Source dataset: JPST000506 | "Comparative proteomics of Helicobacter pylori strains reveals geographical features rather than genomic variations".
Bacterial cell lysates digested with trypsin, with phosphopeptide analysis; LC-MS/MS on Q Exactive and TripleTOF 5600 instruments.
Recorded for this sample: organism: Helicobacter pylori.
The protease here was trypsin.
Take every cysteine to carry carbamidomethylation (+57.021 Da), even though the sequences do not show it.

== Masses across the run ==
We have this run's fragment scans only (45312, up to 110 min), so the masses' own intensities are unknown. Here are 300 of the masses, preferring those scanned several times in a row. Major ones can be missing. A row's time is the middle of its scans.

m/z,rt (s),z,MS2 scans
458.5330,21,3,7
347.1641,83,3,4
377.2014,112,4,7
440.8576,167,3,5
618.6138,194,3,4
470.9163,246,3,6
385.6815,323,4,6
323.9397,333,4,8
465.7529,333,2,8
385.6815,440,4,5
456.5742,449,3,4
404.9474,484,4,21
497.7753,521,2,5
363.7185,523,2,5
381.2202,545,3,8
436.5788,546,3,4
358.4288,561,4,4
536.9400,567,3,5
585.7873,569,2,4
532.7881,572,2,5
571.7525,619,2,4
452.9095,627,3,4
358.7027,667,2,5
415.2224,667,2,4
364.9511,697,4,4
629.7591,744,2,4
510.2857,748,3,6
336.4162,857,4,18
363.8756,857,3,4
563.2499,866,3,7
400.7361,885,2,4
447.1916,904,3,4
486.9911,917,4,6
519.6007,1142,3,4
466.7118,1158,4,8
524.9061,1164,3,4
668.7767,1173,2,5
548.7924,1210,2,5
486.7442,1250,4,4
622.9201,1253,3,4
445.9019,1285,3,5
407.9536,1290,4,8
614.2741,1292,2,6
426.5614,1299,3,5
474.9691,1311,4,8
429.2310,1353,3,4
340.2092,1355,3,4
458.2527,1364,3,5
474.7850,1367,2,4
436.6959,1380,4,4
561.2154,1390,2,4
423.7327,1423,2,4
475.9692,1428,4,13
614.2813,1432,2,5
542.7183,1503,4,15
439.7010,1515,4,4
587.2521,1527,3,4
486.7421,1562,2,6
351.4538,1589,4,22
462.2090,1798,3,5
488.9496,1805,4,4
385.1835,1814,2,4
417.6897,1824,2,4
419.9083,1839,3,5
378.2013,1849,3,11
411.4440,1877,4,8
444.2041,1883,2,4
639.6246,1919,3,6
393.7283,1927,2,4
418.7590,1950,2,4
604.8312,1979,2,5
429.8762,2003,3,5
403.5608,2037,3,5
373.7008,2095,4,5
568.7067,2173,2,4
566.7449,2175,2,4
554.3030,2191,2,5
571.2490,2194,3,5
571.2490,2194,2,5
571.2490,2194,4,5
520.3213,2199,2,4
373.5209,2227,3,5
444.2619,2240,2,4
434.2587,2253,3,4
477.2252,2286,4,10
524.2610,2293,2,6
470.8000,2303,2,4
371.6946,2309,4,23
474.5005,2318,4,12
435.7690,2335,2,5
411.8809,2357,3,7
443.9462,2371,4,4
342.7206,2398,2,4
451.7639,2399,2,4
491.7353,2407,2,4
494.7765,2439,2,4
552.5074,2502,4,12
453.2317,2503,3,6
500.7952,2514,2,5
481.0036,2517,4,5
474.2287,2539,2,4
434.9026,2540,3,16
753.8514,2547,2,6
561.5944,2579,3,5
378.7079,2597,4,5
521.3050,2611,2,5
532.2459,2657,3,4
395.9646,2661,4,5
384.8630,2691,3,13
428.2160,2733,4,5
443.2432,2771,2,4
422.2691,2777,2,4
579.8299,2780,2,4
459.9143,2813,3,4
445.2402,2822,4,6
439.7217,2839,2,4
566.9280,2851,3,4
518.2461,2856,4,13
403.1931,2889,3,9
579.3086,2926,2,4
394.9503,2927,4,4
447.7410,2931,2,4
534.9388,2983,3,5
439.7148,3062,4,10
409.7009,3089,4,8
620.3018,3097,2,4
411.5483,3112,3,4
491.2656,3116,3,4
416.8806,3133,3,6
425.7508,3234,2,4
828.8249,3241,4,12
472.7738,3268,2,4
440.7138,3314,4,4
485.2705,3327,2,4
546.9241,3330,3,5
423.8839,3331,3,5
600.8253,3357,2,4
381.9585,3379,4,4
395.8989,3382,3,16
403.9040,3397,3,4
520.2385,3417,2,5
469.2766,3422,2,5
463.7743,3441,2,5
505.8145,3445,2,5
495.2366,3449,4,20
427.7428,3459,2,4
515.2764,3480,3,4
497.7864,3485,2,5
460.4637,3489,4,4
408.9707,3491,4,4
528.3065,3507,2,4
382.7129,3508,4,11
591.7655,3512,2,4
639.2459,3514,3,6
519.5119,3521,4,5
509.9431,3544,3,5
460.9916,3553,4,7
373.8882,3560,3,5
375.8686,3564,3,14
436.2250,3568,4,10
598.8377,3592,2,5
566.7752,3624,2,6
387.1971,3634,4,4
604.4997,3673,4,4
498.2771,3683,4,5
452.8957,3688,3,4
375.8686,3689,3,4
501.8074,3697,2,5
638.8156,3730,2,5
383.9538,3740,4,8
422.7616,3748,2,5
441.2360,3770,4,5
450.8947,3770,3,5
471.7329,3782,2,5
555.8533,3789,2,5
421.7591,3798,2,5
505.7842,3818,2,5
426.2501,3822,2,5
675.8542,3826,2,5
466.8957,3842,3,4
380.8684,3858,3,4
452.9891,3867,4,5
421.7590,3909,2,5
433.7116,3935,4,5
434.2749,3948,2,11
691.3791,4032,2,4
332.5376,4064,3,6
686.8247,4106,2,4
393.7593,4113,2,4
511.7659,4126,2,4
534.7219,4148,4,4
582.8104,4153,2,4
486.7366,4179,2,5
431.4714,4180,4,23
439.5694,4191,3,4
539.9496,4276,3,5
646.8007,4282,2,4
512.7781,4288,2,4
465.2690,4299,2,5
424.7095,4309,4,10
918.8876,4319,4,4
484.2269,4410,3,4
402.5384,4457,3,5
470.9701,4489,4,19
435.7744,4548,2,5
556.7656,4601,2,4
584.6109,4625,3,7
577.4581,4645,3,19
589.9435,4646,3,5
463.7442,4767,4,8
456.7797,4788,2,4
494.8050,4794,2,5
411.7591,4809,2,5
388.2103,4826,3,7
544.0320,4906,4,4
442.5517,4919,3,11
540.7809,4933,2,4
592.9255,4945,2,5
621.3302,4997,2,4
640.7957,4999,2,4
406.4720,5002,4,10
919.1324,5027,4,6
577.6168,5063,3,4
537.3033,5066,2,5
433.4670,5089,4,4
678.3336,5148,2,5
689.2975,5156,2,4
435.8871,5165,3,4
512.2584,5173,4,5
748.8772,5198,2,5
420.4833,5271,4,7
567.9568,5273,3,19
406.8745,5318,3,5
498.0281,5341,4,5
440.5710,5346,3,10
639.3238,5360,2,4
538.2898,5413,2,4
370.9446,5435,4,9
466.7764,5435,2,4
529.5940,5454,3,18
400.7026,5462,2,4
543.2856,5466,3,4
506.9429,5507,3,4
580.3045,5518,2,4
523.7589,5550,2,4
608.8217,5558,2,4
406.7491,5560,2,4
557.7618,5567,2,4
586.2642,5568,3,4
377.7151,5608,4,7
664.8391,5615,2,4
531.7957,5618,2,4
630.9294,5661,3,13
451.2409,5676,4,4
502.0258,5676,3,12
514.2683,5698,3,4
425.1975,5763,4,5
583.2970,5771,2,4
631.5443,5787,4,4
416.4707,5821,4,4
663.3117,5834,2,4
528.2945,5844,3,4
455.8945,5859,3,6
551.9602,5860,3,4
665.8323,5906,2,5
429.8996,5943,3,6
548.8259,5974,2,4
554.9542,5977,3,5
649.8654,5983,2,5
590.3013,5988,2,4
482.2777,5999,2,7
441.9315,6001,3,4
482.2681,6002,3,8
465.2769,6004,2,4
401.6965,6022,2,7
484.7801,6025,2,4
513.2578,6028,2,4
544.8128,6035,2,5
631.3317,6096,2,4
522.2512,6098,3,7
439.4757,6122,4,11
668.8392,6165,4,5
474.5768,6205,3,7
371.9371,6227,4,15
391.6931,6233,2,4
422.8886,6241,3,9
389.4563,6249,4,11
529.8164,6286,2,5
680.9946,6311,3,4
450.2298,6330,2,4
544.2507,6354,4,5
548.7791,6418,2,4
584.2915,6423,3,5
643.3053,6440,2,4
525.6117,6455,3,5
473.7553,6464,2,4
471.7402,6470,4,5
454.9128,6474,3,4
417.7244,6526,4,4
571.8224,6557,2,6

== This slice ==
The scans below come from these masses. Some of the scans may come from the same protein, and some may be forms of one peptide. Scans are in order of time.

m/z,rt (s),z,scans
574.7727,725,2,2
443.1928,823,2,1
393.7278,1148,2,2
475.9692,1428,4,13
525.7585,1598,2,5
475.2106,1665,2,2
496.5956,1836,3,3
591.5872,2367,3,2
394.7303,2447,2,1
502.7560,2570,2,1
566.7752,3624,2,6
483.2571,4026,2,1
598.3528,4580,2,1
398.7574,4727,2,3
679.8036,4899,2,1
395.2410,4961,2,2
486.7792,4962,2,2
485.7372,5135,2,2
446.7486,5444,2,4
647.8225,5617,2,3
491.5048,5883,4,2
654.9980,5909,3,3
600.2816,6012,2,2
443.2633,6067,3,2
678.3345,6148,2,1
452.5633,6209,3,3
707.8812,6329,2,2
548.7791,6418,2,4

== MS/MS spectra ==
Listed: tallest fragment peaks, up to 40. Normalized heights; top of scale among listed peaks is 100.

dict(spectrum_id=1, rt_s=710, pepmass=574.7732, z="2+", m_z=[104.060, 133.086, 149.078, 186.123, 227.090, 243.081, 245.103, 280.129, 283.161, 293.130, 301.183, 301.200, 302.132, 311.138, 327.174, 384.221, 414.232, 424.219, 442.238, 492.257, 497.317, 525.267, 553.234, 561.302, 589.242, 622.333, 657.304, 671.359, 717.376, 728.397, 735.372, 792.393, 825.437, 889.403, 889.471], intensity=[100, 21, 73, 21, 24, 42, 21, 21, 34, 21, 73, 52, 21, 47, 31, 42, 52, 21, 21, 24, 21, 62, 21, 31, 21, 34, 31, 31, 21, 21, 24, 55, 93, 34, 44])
Likeliest peptide: MQPGSSIM(ox)PGK
Assignment confidence: 0.90
Next best: none
Protein: Aspartate ammonia-lyase (aspA, P56149)
Assignments: 301.18 y3, 561.30 y5, 735.37 y7, 792.39 y8, 186.12 y2-H2O, 384.22 y4-CH4SO, 728.40 y8-CH4SO, 243.08 b2-NH3

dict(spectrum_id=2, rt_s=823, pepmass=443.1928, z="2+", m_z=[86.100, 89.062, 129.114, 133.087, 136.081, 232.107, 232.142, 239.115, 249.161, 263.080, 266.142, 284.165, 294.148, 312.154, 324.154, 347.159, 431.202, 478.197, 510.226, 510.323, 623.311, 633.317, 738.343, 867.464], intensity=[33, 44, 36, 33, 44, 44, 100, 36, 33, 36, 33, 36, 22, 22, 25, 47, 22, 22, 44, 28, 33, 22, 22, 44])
Likeliest peptide: M(ox)DLYDGR
Assignment confidence: 0.99
Next best: none
Protein: Bifunctional DNA-directed RNA polymerase subunit beta-beta' (rpoBC, O25806)
Assignments: 232.14 y2, 510.23 y4, 623.31 y5, 738.34 y6, 312.15 b3-CH4SO, 129.11 immonium R

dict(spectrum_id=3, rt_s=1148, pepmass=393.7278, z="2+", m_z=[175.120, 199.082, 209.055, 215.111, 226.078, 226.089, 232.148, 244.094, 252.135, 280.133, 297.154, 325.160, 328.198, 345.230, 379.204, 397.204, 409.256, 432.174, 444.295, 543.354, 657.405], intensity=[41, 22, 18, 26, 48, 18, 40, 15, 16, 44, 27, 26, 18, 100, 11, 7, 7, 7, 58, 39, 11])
Likeliest peptide: ENVVLGR
Assignment confidence: 0.99
Next best: none
Protein: Bifunctional DNA-directed RNA polymerase subunit beta-beta' (rpoBC, O25806)
Assignments: 175.12 y1, 345.23 y3, 444.30 y4, 657.41 y6, 244.09 b2, 328.20 y3-NH3

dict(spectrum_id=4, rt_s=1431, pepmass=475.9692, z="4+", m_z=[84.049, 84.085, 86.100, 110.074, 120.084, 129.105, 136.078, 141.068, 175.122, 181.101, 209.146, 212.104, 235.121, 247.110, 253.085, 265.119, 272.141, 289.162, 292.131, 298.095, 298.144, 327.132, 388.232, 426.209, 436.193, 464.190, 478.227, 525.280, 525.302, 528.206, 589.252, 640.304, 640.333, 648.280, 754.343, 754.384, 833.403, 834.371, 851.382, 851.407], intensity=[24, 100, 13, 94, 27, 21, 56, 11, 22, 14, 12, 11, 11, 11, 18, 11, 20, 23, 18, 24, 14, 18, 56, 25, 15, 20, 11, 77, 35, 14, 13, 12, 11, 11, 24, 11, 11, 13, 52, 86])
Likeliest peptide: KGEYQFCHPNDHVNR
Assignment confidence: 0.99
Next best: none
Protein: Aspartate ammonia-lyase (aspA, P56149)
Assignments: 175.12 y1, 289.16 y2, 388.23 y3, 525.28 y4, 640.30 y5, 851.41 y7, 426.21 y7 2+, 648.28 y10 2+, 478.23 b4, 833.40 y7-H2O, 834.37 y7-NH3, 298.14 b3-NH3, 589.25 b5-NH3, 212.10 internal PN, 298.10 internal CH, 464.19 internal HPND, 110.07 immonium H, 136.08 immonium Y

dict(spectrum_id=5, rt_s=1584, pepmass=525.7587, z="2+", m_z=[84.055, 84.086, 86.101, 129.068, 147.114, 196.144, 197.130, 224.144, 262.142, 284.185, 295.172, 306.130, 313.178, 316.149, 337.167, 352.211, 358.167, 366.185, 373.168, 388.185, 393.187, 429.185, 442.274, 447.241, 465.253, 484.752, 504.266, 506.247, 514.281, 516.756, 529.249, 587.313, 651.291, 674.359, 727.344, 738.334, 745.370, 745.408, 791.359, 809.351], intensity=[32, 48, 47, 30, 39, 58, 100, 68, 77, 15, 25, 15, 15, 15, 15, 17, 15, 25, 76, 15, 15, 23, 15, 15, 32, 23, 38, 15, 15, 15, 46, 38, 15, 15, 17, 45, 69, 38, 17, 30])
Likeliest peptide: QIASM(ox)LEDK
Assignment confidence: 0.99
Next best: none
Protein: a variant or close relative of Bifunctional DNA-directed RNA polymerase subunit beta-beta' (rpoBC, O25806)
Assignments: 147.11 y1, 262.14 y2, 504.27 y4, 651.29 y5, 738.33 y6, 373.17 y3-H2O, 745.37 y7-CH4SO, 791.36 y7-H2O, 295.17 b3-H2O, 529.25 b5-H2O, 516.76 parent-H2O 2+

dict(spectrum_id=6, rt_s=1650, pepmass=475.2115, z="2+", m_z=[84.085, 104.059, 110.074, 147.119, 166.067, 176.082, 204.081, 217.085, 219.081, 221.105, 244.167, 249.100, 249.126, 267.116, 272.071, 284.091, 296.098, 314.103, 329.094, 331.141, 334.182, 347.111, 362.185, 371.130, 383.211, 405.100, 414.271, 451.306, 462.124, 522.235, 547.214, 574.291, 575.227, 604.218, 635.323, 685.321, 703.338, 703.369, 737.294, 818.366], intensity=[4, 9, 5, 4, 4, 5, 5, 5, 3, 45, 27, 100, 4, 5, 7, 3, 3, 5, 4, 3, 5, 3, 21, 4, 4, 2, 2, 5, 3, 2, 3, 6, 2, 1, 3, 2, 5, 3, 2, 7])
Likeliest peptide: MDECGLPK
Assignment confidence: 0.99
Next best: none
Protein: Bifunctional DNA-directed RNA polymerase subunit beta-beta' (rpoBC, O25806)
Assignments: 244.17 y2, 414.27 y4, 574.29 y5, 703.34 y6, 818.37 y7, 685.32 y6-H2O, 219.08 a2

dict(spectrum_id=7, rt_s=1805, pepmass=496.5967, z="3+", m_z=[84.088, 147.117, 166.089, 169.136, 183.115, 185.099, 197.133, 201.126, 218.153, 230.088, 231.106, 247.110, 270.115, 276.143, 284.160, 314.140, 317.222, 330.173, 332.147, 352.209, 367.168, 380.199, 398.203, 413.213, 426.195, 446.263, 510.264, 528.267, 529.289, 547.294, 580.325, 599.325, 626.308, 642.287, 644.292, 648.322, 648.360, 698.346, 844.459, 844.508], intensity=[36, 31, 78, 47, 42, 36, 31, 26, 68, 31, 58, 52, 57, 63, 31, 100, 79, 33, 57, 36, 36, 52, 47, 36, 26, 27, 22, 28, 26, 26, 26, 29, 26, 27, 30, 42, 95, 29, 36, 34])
Likeliest peptide: VM(ox)KPGDPVTTEVAK
Assignment confidence: 0.90
Next best: none
Protein: Bifunctional DNA-directed RNA polymerase subunit beta-beta' (rpoBC, O25806)
Assignments: 218.15 y2, 317.22 y3, 446.26 y4, 648.36 y6, 247.11 b2, 529.29 b5, 201.13 y2-NH3, 183.12 b2-CH4SO, 626.31 b6-H2O, 314.14 b6-NH3 2+, 332.15 internal TTE

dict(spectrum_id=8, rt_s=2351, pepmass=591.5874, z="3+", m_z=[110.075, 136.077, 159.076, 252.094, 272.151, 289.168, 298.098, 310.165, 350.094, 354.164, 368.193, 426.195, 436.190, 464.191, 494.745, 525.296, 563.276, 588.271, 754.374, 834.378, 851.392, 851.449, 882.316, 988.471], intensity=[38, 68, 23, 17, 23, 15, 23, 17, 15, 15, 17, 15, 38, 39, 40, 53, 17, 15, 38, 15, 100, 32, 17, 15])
Likeliest peptide: GEYQFCHPNDHVNR
Assignment confidence: 0.90
Next best: none
Protein: Aspartate ammonia-lyase (aspA, P56149)
Assignments: 289.17 y2, 525.30 y4, 754.37 y6, 988.47 y8, 494.75 y8 2+, 834.38 y7-NH3, 159.08 a2, 110.08 immonium H, 136.08 immonium Y

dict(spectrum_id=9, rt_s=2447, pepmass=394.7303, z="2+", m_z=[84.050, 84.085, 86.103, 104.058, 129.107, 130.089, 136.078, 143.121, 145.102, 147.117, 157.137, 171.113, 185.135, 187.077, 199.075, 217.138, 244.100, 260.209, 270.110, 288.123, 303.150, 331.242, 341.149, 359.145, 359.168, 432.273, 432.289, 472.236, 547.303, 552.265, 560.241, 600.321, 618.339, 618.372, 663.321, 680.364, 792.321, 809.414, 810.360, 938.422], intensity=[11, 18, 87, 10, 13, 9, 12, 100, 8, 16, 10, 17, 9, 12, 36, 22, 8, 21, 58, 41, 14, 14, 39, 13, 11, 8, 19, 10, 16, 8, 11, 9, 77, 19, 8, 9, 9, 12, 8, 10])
Likeliest peptide: GLADTALK
Assignment confidence: 0.65
Next best: none
Protein: Bifunctional DNA-directed RNA polymerase subunit beta-beta' (rpoBC, O25806), if the peptide is right
Assignments: 432.29 y4, 547.30 y5, 618.34 y6, 171.11 b2

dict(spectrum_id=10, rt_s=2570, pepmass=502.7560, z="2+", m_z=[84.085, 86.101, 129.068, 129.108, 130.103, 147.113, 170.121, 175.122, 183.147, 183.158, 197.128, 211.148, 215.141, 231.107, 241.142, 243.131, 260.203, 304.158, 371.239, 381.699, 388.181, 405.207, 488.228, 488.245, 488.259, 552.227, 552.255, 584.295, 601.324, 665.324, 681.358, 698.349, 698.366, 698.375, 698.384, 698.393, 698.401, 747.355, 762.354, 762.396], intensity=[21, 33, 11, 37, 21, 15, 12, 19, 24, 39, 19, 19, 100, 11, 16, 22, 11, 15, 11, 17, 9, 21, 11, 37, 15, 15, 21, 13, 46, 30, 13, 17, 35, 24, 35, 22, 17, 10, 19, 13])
Likeliest peptide: EIPLM(ox)TER
Assignment confidence: 0.99
Next best: none
Protein: Bifunctional DNA-directed RNA polymerase subunit beta-beta' (rpoBC, O25806)
Assignments: 175.12 y1, 304.16 y2, 405.21 y3, 552.26 y4, 665.32 y5, 762.40 y6, 381.70 y6 2+, 243.13 b2, 388.18 y3-NH3, 488.25 y4-CH4SO, 698.38 y6-CH4SO, 215.14 a2

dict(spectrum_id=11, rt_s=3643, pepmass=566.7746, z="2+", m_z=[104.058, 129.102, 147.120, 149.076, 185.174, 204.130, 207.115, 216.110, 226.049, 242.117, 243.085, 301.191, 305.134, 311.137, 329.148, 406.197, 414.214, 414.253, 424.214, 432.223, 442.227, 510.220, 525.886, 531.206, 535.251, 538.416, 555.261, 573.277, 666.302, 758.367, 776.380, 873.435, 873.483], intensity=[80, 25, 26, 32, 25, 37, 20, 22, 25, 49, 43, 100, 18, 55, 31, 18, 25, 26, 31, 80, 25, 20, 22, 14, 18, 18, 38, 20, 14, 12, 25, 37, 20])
Likeliest peptide: MQPGSSIMPGK
Assignment confidence: 0.90
Next best: none
Protein: Aspartate ammonia-lyase (aspA, P56149)
Assignments: 204.13 y2, 301.19 y3, 432.22 y4, 873.44 y9, 129.10 y1-H2O, 414.21 y4-H2O, 329.15 internal PGSS, 442.23 internal PGSSI

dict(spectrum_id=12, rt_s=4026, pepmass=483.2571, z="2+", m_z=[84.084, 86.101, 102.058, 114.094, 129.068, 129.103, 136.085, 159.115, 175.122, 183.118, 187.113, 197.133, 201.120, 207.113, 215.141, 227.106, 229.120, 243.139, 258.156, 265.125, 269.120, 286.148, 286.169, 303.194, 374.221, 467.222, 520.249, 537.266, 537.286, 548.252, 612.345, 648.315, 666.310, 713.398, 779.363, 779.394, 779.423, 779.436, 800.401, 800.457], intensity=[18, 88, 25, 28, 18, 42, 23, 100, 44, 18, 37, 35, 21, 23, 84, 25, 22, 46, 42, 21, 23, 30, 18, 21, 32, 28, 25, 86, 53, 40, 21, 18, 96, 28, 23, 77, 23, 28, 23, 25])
Likeliest peptide: SVLEYAQR
Assignment confidence: 0.98
Next best: none
Protein: Uncharacterized protein (B0X56_02580, A0ABD6QXZ3)
Assignments: 175.12 y1, 374.22 y3, 537.29 y4, 779.39 y6, 187.11 b2, 286.15 y2-NH3, 520.25 y4-NH3, 648.32 y5-H2O, 159.12 a2, 102.06 immonium E

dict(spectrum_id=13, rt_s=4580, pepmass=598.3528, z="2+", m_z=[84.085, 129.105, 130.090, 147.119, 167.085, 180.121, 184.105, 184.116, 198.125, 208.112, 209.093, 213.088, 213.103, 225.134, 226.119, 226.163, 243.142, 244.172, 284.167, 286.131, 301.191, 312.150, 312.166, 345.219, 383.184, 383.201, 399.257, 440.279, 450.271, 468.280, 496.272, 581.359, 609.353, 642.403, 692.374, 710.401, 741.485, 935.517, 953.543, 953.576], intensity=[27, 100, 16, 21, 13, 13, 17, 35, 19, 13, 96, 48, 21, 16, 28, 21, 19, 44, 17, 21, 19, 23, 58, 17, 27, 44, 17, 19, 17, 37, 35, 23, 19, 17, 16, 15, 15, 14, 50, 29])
Likeliest peptide: NKPDVALLTPK
Assignment confidence: 0.90
Next best: none
Protein: GDP-L-fucose synthase (fcl, A0A1A9H713)
Assignments: 345.22 y3, 741.49 y7, 953.58 y9, 243.14 b2, 440.28 y4-H2O, 468.28 y9-H2O 2+, 225.13 b2-H2O, 226.12 b2-NH3, 935.52 b9-NH3

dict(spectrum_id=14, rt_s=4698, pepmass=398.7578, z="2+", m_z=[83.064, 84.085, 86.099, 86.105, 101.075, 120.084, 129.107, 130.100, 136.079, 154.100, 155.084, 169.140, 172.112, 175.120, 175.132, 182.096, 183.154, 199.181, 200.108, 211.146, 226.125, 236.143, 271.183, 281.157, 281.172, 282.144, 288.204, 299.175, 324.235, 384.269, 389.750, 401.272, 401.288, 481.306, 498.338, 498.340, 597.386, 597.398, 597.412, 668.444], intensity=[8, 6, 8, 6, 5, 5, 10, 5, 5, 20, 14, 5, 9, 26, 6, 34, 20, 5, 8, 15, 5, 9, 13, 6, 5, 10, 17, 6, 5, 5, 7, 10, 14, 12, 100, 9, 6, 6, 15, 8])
Likeliest peptide: QAVPLLR
Assignment confidence: 0.99
Next best: none
Protein: Bifunctional DNA-directed RNA polymerase subunit beta-beta' (rpoBC, O25806)
Assignments: 175.12 y1, 288.20 y2, 401.29 y3, 498.34 y4, 597.41 y5, 668.44 y6, 299.18 b3, 481.31 y4-NH3, 182.10 b2-H2O, 281.16 b3-H2O, 282.14 b3-NH3, 389.75 parent-H2O 2+, 86.10 immonium L/I

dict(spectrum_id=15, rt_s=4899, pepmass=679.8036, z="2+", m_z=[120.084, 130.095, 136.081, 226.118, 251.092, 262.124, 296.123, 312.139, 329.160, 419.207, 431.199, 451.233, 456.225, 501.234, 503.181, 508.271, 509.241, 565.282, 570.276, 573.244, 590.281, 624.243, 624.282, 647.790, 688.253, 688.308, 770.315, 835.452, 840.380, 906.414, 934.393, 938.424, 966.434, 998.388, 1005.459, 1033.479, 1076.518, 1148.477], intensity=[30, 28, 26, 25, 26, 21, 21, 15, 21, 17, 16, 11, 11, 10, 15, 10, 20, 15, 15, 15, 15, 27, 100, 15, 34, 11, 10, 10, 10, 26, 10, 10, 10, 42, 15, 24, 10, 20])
Likeliest peptide: DGRPM(ox)DYFVDK
Assignment confidence: 0.90
Next best: none
Protein: a variant or close relative of Bifunctional DNA-directed RNA polymerase subunit beta-beta' (rpoBC, O25806)
Assignments: 508.27 y4, 329.16 b3, 573.24 b5, 998.39 b8, 1033.48 b9-CH4SO

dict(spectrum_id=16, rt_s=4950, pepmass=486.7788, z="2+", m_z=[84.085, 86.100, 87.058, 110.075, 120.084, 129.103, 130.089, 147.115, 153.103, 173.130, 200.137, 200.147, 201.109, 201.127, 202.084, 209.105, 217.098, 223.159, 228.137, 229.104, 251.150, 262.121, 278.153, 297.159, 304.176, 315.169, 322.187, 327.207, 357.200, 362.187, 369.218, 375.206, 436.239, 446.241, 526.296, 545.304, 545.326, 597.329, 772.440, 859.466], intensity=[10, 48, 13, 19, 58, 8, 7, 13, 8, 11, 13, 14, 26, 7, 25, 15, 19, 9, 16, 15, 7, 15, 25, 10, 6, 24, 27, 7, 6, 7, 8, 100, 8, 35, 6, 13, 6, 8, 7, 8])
Likeliest peptide: LSNLVAPMK
Assignment confidence: 0.99
Next best: none
Protein: Aspartate ammonia-lyase (aspA, P56149)
Assignments: 147.12 y1, 278.15 y2, 375.21 y3, 446.24 y4, 545.30 y5, 772.44 y7, 859.47 y8, 201.13 b2, 315.17 b3, 129.10 y1-H2O, 297.16 b3-H2O, 173.13 a2

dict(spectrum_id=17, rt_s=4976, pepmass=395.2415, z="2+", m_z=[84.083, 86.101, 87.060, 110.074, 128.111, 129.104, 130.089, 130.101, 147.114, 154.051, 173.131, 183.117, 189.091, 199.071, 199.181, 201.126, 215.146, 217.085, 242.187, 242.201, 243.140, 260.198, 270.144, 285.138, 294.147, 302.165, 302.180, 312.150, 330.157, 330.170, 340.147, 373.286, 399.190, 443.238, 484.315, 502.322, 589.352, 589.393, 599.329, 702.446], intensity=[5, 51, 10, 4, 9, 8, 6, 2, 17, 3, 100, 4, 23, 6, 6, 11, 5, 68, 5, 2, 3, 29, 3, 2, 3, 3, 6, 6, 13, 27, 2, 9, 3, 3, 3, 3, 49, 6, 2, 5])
Likeliest peptide: SLSEIIK
Assignment confidence: 0.50
Next best: SISEIIK, 0.50
Mass alone cannot separate the I and L versions.
Protein: Bifunctional DNA-directed RNA polymerase subunit beta-beta' (rpoBC, O25806)
Assignments (first sequence): 147.11 y1, 260.20 y2, 373.29 y3, 502.32 y4, 589.35 y5, 702.45 y6, 201.13 b2, 129.10 y1-H2O, 130.09 y1-NH3, 242.19 y2-H2O, 484.32 y4-H2O, 183.12 b2-H2O, 270.14 b3-H2O, 399.19 b4-H2O, 173.13 a2, 189.09 internal SE-CO, 217.09 internal SE, 330.17 internal LSE

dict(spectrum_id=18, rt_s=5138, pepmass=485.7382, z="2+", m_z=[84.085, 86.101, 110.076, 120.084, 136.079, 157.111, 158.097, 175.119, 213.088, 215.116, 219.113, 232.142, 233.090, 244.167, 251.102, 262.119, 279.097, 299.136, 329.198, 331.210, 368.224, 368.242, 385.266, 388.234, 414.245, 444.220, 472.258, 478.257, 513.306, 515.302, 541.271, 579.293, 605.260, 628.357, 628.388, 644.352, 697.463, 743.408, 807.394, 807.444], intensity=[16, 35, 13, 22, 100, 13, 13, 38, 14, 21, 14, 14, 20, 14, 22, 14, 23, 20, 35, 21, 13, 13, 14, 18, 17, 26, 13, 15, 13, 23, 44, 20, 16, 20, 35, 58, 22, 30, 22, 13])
Likeliest peptide: YDLTM(ox)VGR
Assignment confidence: 0.99
Next best: none
Protein: Bifunctional DNA-directed RNA polymerase subunit beta-beta' (rpoBC, O25806)
Assignments: 175.12 y1, 232.14 y2, 331.21 y3, 579.29 y5, 807.39 y7, 279.10 b2, 215.12 y2-NH3, 414.25 y4-CH4SO, 743.41 y7-CH4SO, 251.10 a2

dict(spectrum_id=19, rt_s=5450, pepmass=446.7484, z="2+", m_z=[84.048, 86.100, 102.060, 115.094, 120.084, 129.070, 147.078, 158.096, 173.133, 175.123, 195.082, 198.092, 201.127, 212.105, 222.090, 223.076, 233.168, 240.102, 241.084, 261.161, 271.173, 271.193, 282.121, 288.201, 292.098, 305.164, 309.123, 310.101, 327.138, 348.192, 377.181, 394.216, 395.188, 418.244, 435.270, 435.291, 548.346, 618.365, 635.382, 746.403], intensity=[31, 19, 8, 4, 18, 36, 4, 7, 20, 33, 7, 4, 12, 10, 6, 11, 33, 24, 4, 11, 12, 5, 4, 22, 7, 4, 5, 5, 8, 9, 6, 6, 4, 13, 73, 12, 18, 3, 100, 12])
Likeliest peptide: EQSIFIR
Assignment confidence: 0.99
Next best: none
Protein: Bifunctional DNA-directed RNA polymerase subunit beta-beta' (rpoBC, O25806)
Assignments: 288.20 y2, 435.27 y3, 548.35 y4, 635.38 y5, 271.17 y2-NH3, 418.24 y3-NH3, 618.37 y5-NH3, 240.10 b2-H2O, 241.08 b2-NH3, 261.16 internal IF, 348.19 internal SIF

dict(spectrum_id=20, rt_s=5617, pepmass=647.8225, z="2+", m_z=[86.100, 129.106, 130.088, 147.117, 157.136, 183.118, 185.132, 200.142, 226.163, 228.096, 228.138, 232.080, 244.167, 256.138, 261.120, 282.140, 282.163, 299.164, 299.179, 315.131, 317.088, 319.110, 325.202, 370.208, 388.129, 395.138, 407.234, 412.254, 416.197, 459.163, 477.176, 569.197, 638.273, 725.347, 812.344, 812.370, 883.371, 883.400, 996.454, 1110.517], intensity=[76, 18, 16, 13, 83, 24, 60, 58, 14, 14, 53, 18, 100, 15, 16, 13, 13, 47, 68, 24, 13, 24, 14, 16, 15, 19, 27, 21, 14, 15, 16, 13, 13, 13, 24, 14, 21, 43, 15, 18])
Likeliest peptide: AINLASSCAYPK
Assignment confidence: 0.90
Next best: none
Protein: GDP-L-fucose synthase (fcl, A0A1A9H713)
Assignments: 244.17 y2, 407.23 y3, 812.37 y7, 883.40 y8, 1110.52 y10, 185.13 b2, 299.18 b3, 412.25 b4, 130.09 y1-NH3, 282.14 b3-NH3, 157.14 a2, 319.11 internal SCA, 395.14 internal CAY

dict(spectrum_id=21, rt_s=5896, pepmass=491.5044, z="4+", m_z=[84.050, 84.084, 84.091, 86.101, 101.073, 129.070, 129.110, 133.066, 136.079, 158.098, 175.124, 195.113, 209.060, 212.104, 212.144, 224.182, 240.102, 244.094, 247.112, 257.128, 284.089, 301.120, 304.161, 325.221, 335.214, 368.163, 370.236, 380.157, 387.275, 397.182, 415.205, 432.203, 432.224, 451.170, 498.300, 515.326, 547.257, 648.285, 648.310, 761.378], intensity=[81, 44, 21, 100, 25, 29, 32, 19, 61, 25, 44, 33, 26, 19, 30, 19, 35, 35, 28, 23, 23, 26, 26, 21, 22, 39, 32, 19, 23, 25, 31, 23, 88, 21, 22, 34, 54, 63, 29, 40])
Likeliest peptide: KIQQQYDQGLLTDQER
Assignment confidence: 0.90
Next best: none
Protein: Bifunctional DNA-directed RNA polymerase subunit beta-beta' (rpoBC, O25806)
Assignments: 304.16 y2, 432.22 y3, 547.26 y4, 648.29 y5, 761.38 y6, 498.30 b4

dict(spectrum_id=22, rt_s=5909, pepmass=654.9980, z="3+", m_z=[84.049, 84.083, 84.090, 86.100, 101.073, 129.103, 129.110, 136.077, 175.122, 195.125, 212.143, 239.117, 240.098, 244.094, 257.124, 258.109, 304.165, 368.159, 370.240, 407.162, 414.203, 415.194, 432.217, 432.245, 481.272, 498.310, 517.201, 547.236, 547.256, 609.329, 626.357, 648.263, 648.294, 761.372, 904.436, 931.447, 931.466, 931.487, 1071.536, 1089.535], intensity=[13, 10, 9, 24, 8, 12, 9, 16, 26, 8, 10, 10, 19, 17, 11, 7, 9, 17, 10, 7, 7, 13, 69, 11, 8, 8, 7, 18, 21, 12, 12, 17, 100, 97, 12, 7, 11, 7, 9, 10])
Same neutral mass as scan 21, in a different charge state and at about the same time. The peaks in common include that scan's b4, y2, y3, y4, y5 and y6.
Likeliest peptide: KIQQQYDQGLLTDQER
Assignment confidence: 0.99
Next best: none
Protein: Bifunctional DNA-directed RNA polymerase subunit beta-beta' (rpoBC, O25806)
Assignments: 175.12 y1, 304.17 y2, 432.22 y3, 547.26 y4, 648.29 y5, 761.37 y6, 931.49 y8, 370.24 b3, 498.31 b4, 626.36 b5, 904.44 b7, 1089.54 b9, 414.20 y3-H2O, 415.19 y3-NH3, 481.27 b4-NH3, 609.33 b5-NH3, 1071.54 b9-H2O, 240.10 internal QE-H2O, 244.09 internal DQ, 257.12 internal QQ, 258.11 internal QE, 136.08 immonium Y

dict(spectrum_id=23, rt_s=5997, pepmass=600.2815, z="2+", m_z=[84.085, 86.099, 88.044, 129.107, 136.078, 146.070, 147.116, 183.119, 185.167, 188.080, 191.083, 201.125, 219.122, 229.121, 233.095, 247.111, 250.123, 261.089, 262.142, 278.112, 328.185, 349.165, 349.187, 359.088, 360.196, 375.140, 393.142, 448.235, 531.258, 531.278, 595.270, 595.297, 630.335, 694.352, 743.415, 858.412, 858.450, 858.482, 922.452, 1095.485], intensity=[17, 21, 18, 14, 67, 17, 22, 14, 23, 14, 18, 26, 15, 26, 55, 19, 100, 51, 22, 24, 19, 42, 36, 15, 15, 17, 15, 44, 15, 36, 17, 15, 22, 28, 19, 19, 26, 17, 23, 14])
Likeliest peptide: NYDLVM(ox)VSDK
Assignment confidence: 0.99
Next best: none
Protein: Chemotaxis protein CheY (AA973_01960, A0A1A9HAR0)
Assignments: 147.12 y1, 262.14 y2, 349.17 y3, 448.24 y4, 595.27 y5, 694.35 y6, 922.45 y8, 278.11 b2, 393.14 b3, 531.28 y5-CH4SO, 858.45 y8-CH4SO, 261.09 b2-NH3, 250.12 a2, 247.11 internal VM(ox), 328.19 internal DLV, 360.20 internal LVM(ox), 136.08 immonium Y

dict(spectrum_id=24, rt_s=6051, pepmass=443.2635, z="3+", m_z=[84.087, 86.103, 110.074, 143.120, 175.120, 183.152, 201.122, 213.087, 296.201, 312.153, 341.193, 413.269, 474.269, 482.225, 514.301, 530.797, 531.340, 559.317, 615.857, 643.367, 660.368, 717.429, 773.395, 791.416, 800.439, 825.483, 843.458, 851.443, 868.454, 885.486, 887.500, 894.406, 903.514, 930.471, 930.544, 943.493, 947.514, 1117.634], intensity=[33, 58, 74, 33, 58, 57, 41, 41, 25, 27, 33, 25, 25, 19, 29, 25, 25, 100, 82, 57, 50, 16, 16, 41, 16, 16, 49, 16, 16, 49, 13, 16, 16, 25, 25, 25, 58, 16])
Likeliest peptide: PLGISTVETVRR
Assignment confidence: 0.99
Next best: none
Protein: Chemotaxis protein CheY (AA973_01960, A0A1A9HAR0)
Assignments: 175.12 y1, 531.34 y4, 660.37 y5, 947.51 y8, 474.27 y8 2+, 1117.63 y10, 559.32 y10 2+, 615.86 y11 2+, 413.27 y3-NH3, 514.30 y4-NH3, 843.46 y7-NH3, 183.15 a2, 201.12 internal IS

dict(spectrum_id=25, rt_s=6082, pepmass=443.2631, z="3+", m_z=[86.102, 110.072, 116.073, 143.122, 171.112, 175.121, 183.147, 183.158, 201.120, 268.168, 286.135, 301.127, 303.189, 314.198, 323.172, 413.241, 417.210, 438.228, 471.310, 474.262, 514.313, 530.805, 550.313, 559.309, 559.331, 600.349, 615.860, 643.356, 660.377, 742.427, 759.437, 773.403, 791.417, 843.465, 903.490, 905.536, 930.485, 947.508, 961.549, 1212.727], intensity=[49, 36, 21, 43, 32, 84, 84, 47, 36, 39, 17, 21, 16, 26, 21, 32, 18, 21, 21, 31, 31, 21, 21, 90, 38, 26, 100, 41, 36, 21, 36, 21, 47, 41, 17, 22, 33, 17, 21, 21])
The same precursor as scan 24. Shared peaks include that scan's y1, y5, y8, y8 2+, y10 2+ and y11 2+.
Likeliest peptide: PLGISTVETVRR
Assignment confidence: 0.99
Next best: none
Protein: Chemotaxis protein CheY (AA973_01960, A0A1A9HAR0)
Assignments: 175.12 y1, 660.38 y5, 759.44 y6, 947.51 y8, 474.26 y8 2+, 530.81 y9 2+, 559.31 y10 2+, 615.86 y11 2+, 268.17 b3, 314.20 y2-NH3, 514.31 y4-NH3, 643.36 y5-NH3, 742.43 y6-NH3, 843.47 y7-NH3, 930.49 y8-NH3, 550.31 y10-H2O 2+, 1212.73 y11-H2O, 183.15 a2, 171.11 internal LG, 201.12 internal IS

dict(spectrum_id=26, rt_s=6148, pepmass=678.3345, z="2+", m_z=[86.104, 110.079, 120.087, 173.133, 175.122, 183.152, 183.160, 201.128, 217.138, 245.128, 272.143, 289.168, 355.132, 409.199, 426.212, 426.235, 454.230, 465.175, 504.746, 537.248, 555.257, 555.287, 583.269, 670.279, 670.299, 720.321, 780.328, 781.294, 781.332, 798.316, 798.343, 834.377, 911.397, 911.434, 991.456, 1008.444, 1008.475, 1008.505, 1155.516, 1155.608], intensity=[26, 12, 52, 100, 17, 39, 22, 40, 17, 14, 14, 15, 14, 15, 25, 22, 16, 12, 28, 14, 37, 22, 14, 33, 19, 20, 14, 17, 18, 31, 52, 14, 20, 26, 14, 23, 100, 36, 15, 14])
Likeliest peptide: SIFPIQDEHNR
Assignment confidence: 0.99
Next best: none
Protein: Bifunctional DNA-directed RNA polymerase subunit beta-beta' (rpoBC, O25806)
Assignments: 175.12 y1, 426.21 y3, 555.26 y4, 670.30 y5, 798.34 y6, 911.43 y7, 1008.48 y8, 504.75 y8 2+, 409.20 y3-NH3, 537.25 y4-H2O, 780.33 y6-H2O, 781.33 y6-NH3, 991.46 y8-NH3, 454.23 internal PIQD, 583.27 internal PIQDE

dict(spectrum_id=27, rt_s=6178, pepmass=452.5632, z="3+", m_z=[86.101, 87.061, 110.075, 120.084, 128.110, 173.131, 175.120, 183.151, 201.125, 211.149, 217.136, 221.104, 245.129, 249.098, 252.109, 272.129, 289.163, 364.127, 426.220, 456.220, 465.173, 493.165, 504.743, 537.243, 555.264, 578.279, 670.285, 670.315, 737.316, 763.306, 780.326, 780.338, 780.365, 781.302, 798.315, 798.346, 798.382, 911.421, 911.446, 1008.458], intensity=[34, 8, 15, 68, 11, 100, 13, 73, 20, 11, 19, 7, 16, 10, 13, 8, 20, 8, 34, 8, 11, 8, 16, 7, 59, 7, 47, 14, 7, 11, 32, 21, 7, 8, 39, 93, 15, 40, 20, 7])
The same neutral mass as scan 26, in a different charge state. The peaks in common include that scan's y1, y3, y4, y5, y6, y7 and y8 2+.
Likeliest peptide: SIFPIQDEHNR
Assignment confidence: 0.99
Next best: none
Protein: Bifunctional DNA-directed RNA polymerase subunit beta-beta' (rpoBC, O25806)
Assignments: 175.12 y1, 289.16 y2, 426.22 y3, 555.26 y4, 670.29 y5, 798.35 y6, 911.42 y7, 456.22 y7 2+, 504.74 y8 2+, 578.28 y9 2+, 201.13 b2, 537.24 y4-H2O, 780.34 y6-H2O, 173.13 a2, 245.13 internal FP, 252.11 internal HN

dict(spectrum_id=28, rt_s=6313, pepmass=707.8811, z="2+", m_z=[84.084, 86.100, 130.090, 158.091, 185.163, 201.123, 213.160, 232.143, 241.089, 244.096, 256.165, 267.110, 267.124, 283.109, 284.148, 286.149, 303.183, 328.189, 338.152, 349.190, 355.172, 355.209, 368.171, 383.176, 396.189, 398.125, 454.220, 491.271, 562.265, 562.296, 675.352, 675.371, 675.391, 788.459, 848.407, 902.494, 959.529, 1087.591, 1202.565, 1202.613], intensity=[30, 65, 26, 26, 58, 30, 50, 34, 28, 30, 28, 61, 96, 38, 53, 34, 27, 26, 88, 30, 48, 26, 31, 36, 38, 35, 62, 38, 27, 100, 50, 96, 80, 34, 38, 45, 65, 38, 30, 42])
Likeliest peptide: VLDQGNIIATSAGR
Assignment confidence: 0.99
Next best: none
Protein: Bifunctional DNA-directed RNA polymerase subunit beta-beta' (rpoBC, O25806)
Assignments: 232.14 y2, 303.18 y3, 562.30 y6, 675.37 y7, 788.46 y8, 902.49 y9, 959.53 y10, 1087.59 y11, 1202.61 y12, 213.16 b2, 328.19 b3, 158.09 y1-NH3, 286.15 y3-NH3, 185.16 a2

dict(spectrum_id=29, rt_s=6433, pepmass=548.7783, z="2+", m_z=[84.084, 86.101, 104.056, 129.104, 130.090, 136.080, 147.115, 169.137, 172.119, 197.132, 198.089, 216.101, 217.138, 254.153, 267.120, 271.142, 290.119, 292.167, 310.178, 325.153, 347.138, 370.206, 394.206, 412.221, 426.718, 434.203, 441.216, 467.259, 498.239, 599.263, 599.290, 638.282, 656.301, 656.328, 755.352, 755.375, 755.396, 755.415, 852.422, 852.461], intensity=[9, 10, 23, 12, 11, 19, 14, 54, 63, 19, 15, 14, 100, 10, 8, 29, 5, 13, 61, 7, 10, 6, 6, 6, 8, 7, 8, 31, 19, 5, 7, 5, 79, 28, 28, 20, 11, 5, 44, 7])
Likeliest peptide: MIPVGTGMYK
Assignment confidence: 0.99
Next best: none
Protein: Bifunctional DNA-directed RNA polymerase subunit beta-beta' (rpoBC, O25806)
Assignments: 147.12 y1, 310.18 y2, 441.22 y3, 498.24 y4, 599.29 y5, 656.30 y6, 755.38 y7, 852.42 y8, 426.72 y8 2+, 292.17 y2-H2O, 217.14 a2, 290.12 internal TGM, 347.14 internal GTGM, 412.22 internal PVGTG

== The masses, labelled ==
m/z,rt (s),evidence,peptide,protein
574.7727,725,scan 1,MQPGSSIM(ox)PGK,aspA
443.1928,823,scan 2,M(ox)DLYDGR,rpoBC
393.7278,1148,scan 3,ENVVLGR,rpoBC
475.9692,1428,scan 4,KGEYQFCHPNDHVNR,aspA
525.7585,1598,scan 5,QIASM(ox)LEDK,a variant or close relative of rpoBC
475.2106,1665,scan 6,MDECGLPK,rpoBC
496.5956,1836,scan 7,VM(ox)KPGDPVTTEVAK,rpoBC
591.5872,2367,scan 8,GEYQFCHPNDHVNR,aspA
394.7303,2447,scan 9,GLADTALK (uncertain),"rpoBC, if the peptide is right"
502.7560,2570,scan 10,EIPLM(ox)TER,rpoBC
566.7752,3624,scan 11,MQPGSSIMPGK,aspA
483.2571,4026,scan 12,SVLEYAQR,Uncharacterized protein (A0ABD6QXZ3)
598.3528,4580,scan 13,NKPDVALLTPK,fcl
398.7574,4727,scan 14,QAVPLLR,rpoBC
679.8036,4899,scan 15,DGRPM(ox)DYFVDK,a variant or close relative of rpoBC
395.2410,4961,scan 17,SLSEIIK (I or L uncertain),rpoBC
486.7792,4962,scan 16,LSNLVAPMK,aspA
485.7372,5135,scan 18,YDLTM(ox)VGR,rpoBC
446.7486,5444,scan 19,EQSIFIR,rpoBC
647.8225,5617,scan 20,AINLASSCAYPK,fcl
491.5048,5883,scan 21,KIQQQYDQGLLTDQER,rpoBC
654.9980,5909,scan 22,KIQQQYDQGLLTDQER,rpoBC
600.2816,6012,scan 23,NYDLVM(ox)VSDK,Chemotaxis protein CheY (A0A1A9HAR0)
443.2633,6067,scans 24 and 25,PLGISTVETVRR,Chemotaxis protein CheY (A0A1A9HAR0)
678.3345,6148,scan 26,SIFPIQDEHNR,rpoBC
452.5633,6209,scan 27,SIFPIQDEHNR,rpoBC
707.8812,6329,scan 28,VLDQGNIIATSAGR,rpoBC
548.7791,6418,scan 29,MIPVGTGMYK,rpoBC

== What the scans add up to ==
- Scans 1, 4, 8, 11 and 16: 4 peptides of Aspartate ammonia-lyase (aspA, P56149). These scans cover residues 121-135, 155-163 and 312-322 of its 468 residues.
- Scans 2, 3, 5, 6, 7, 10, 14, 15, 17, 18, 19, 21, 22, 26, 27, 28 and 29: 15 peptides of Bifunctional DNA-directed RNA polymerase subunit beta-beta' (rpoBC, O25806) or of its close relatives. Scan 9 may belong here too.
- Scans 13 and 20: 2 peptides of GDP-L-fucose synthase (fcl, A0A1A9H713). These scans cover residues 25-35 and 102-113 of its 310 residues.
- Scans 23, 24 and 25: 2 peptides of Chemotaxis protein CheY (AA973_01960, A0A1A9HAR0). These scans cover residues 44-53 and 198-209 of its 223 residues.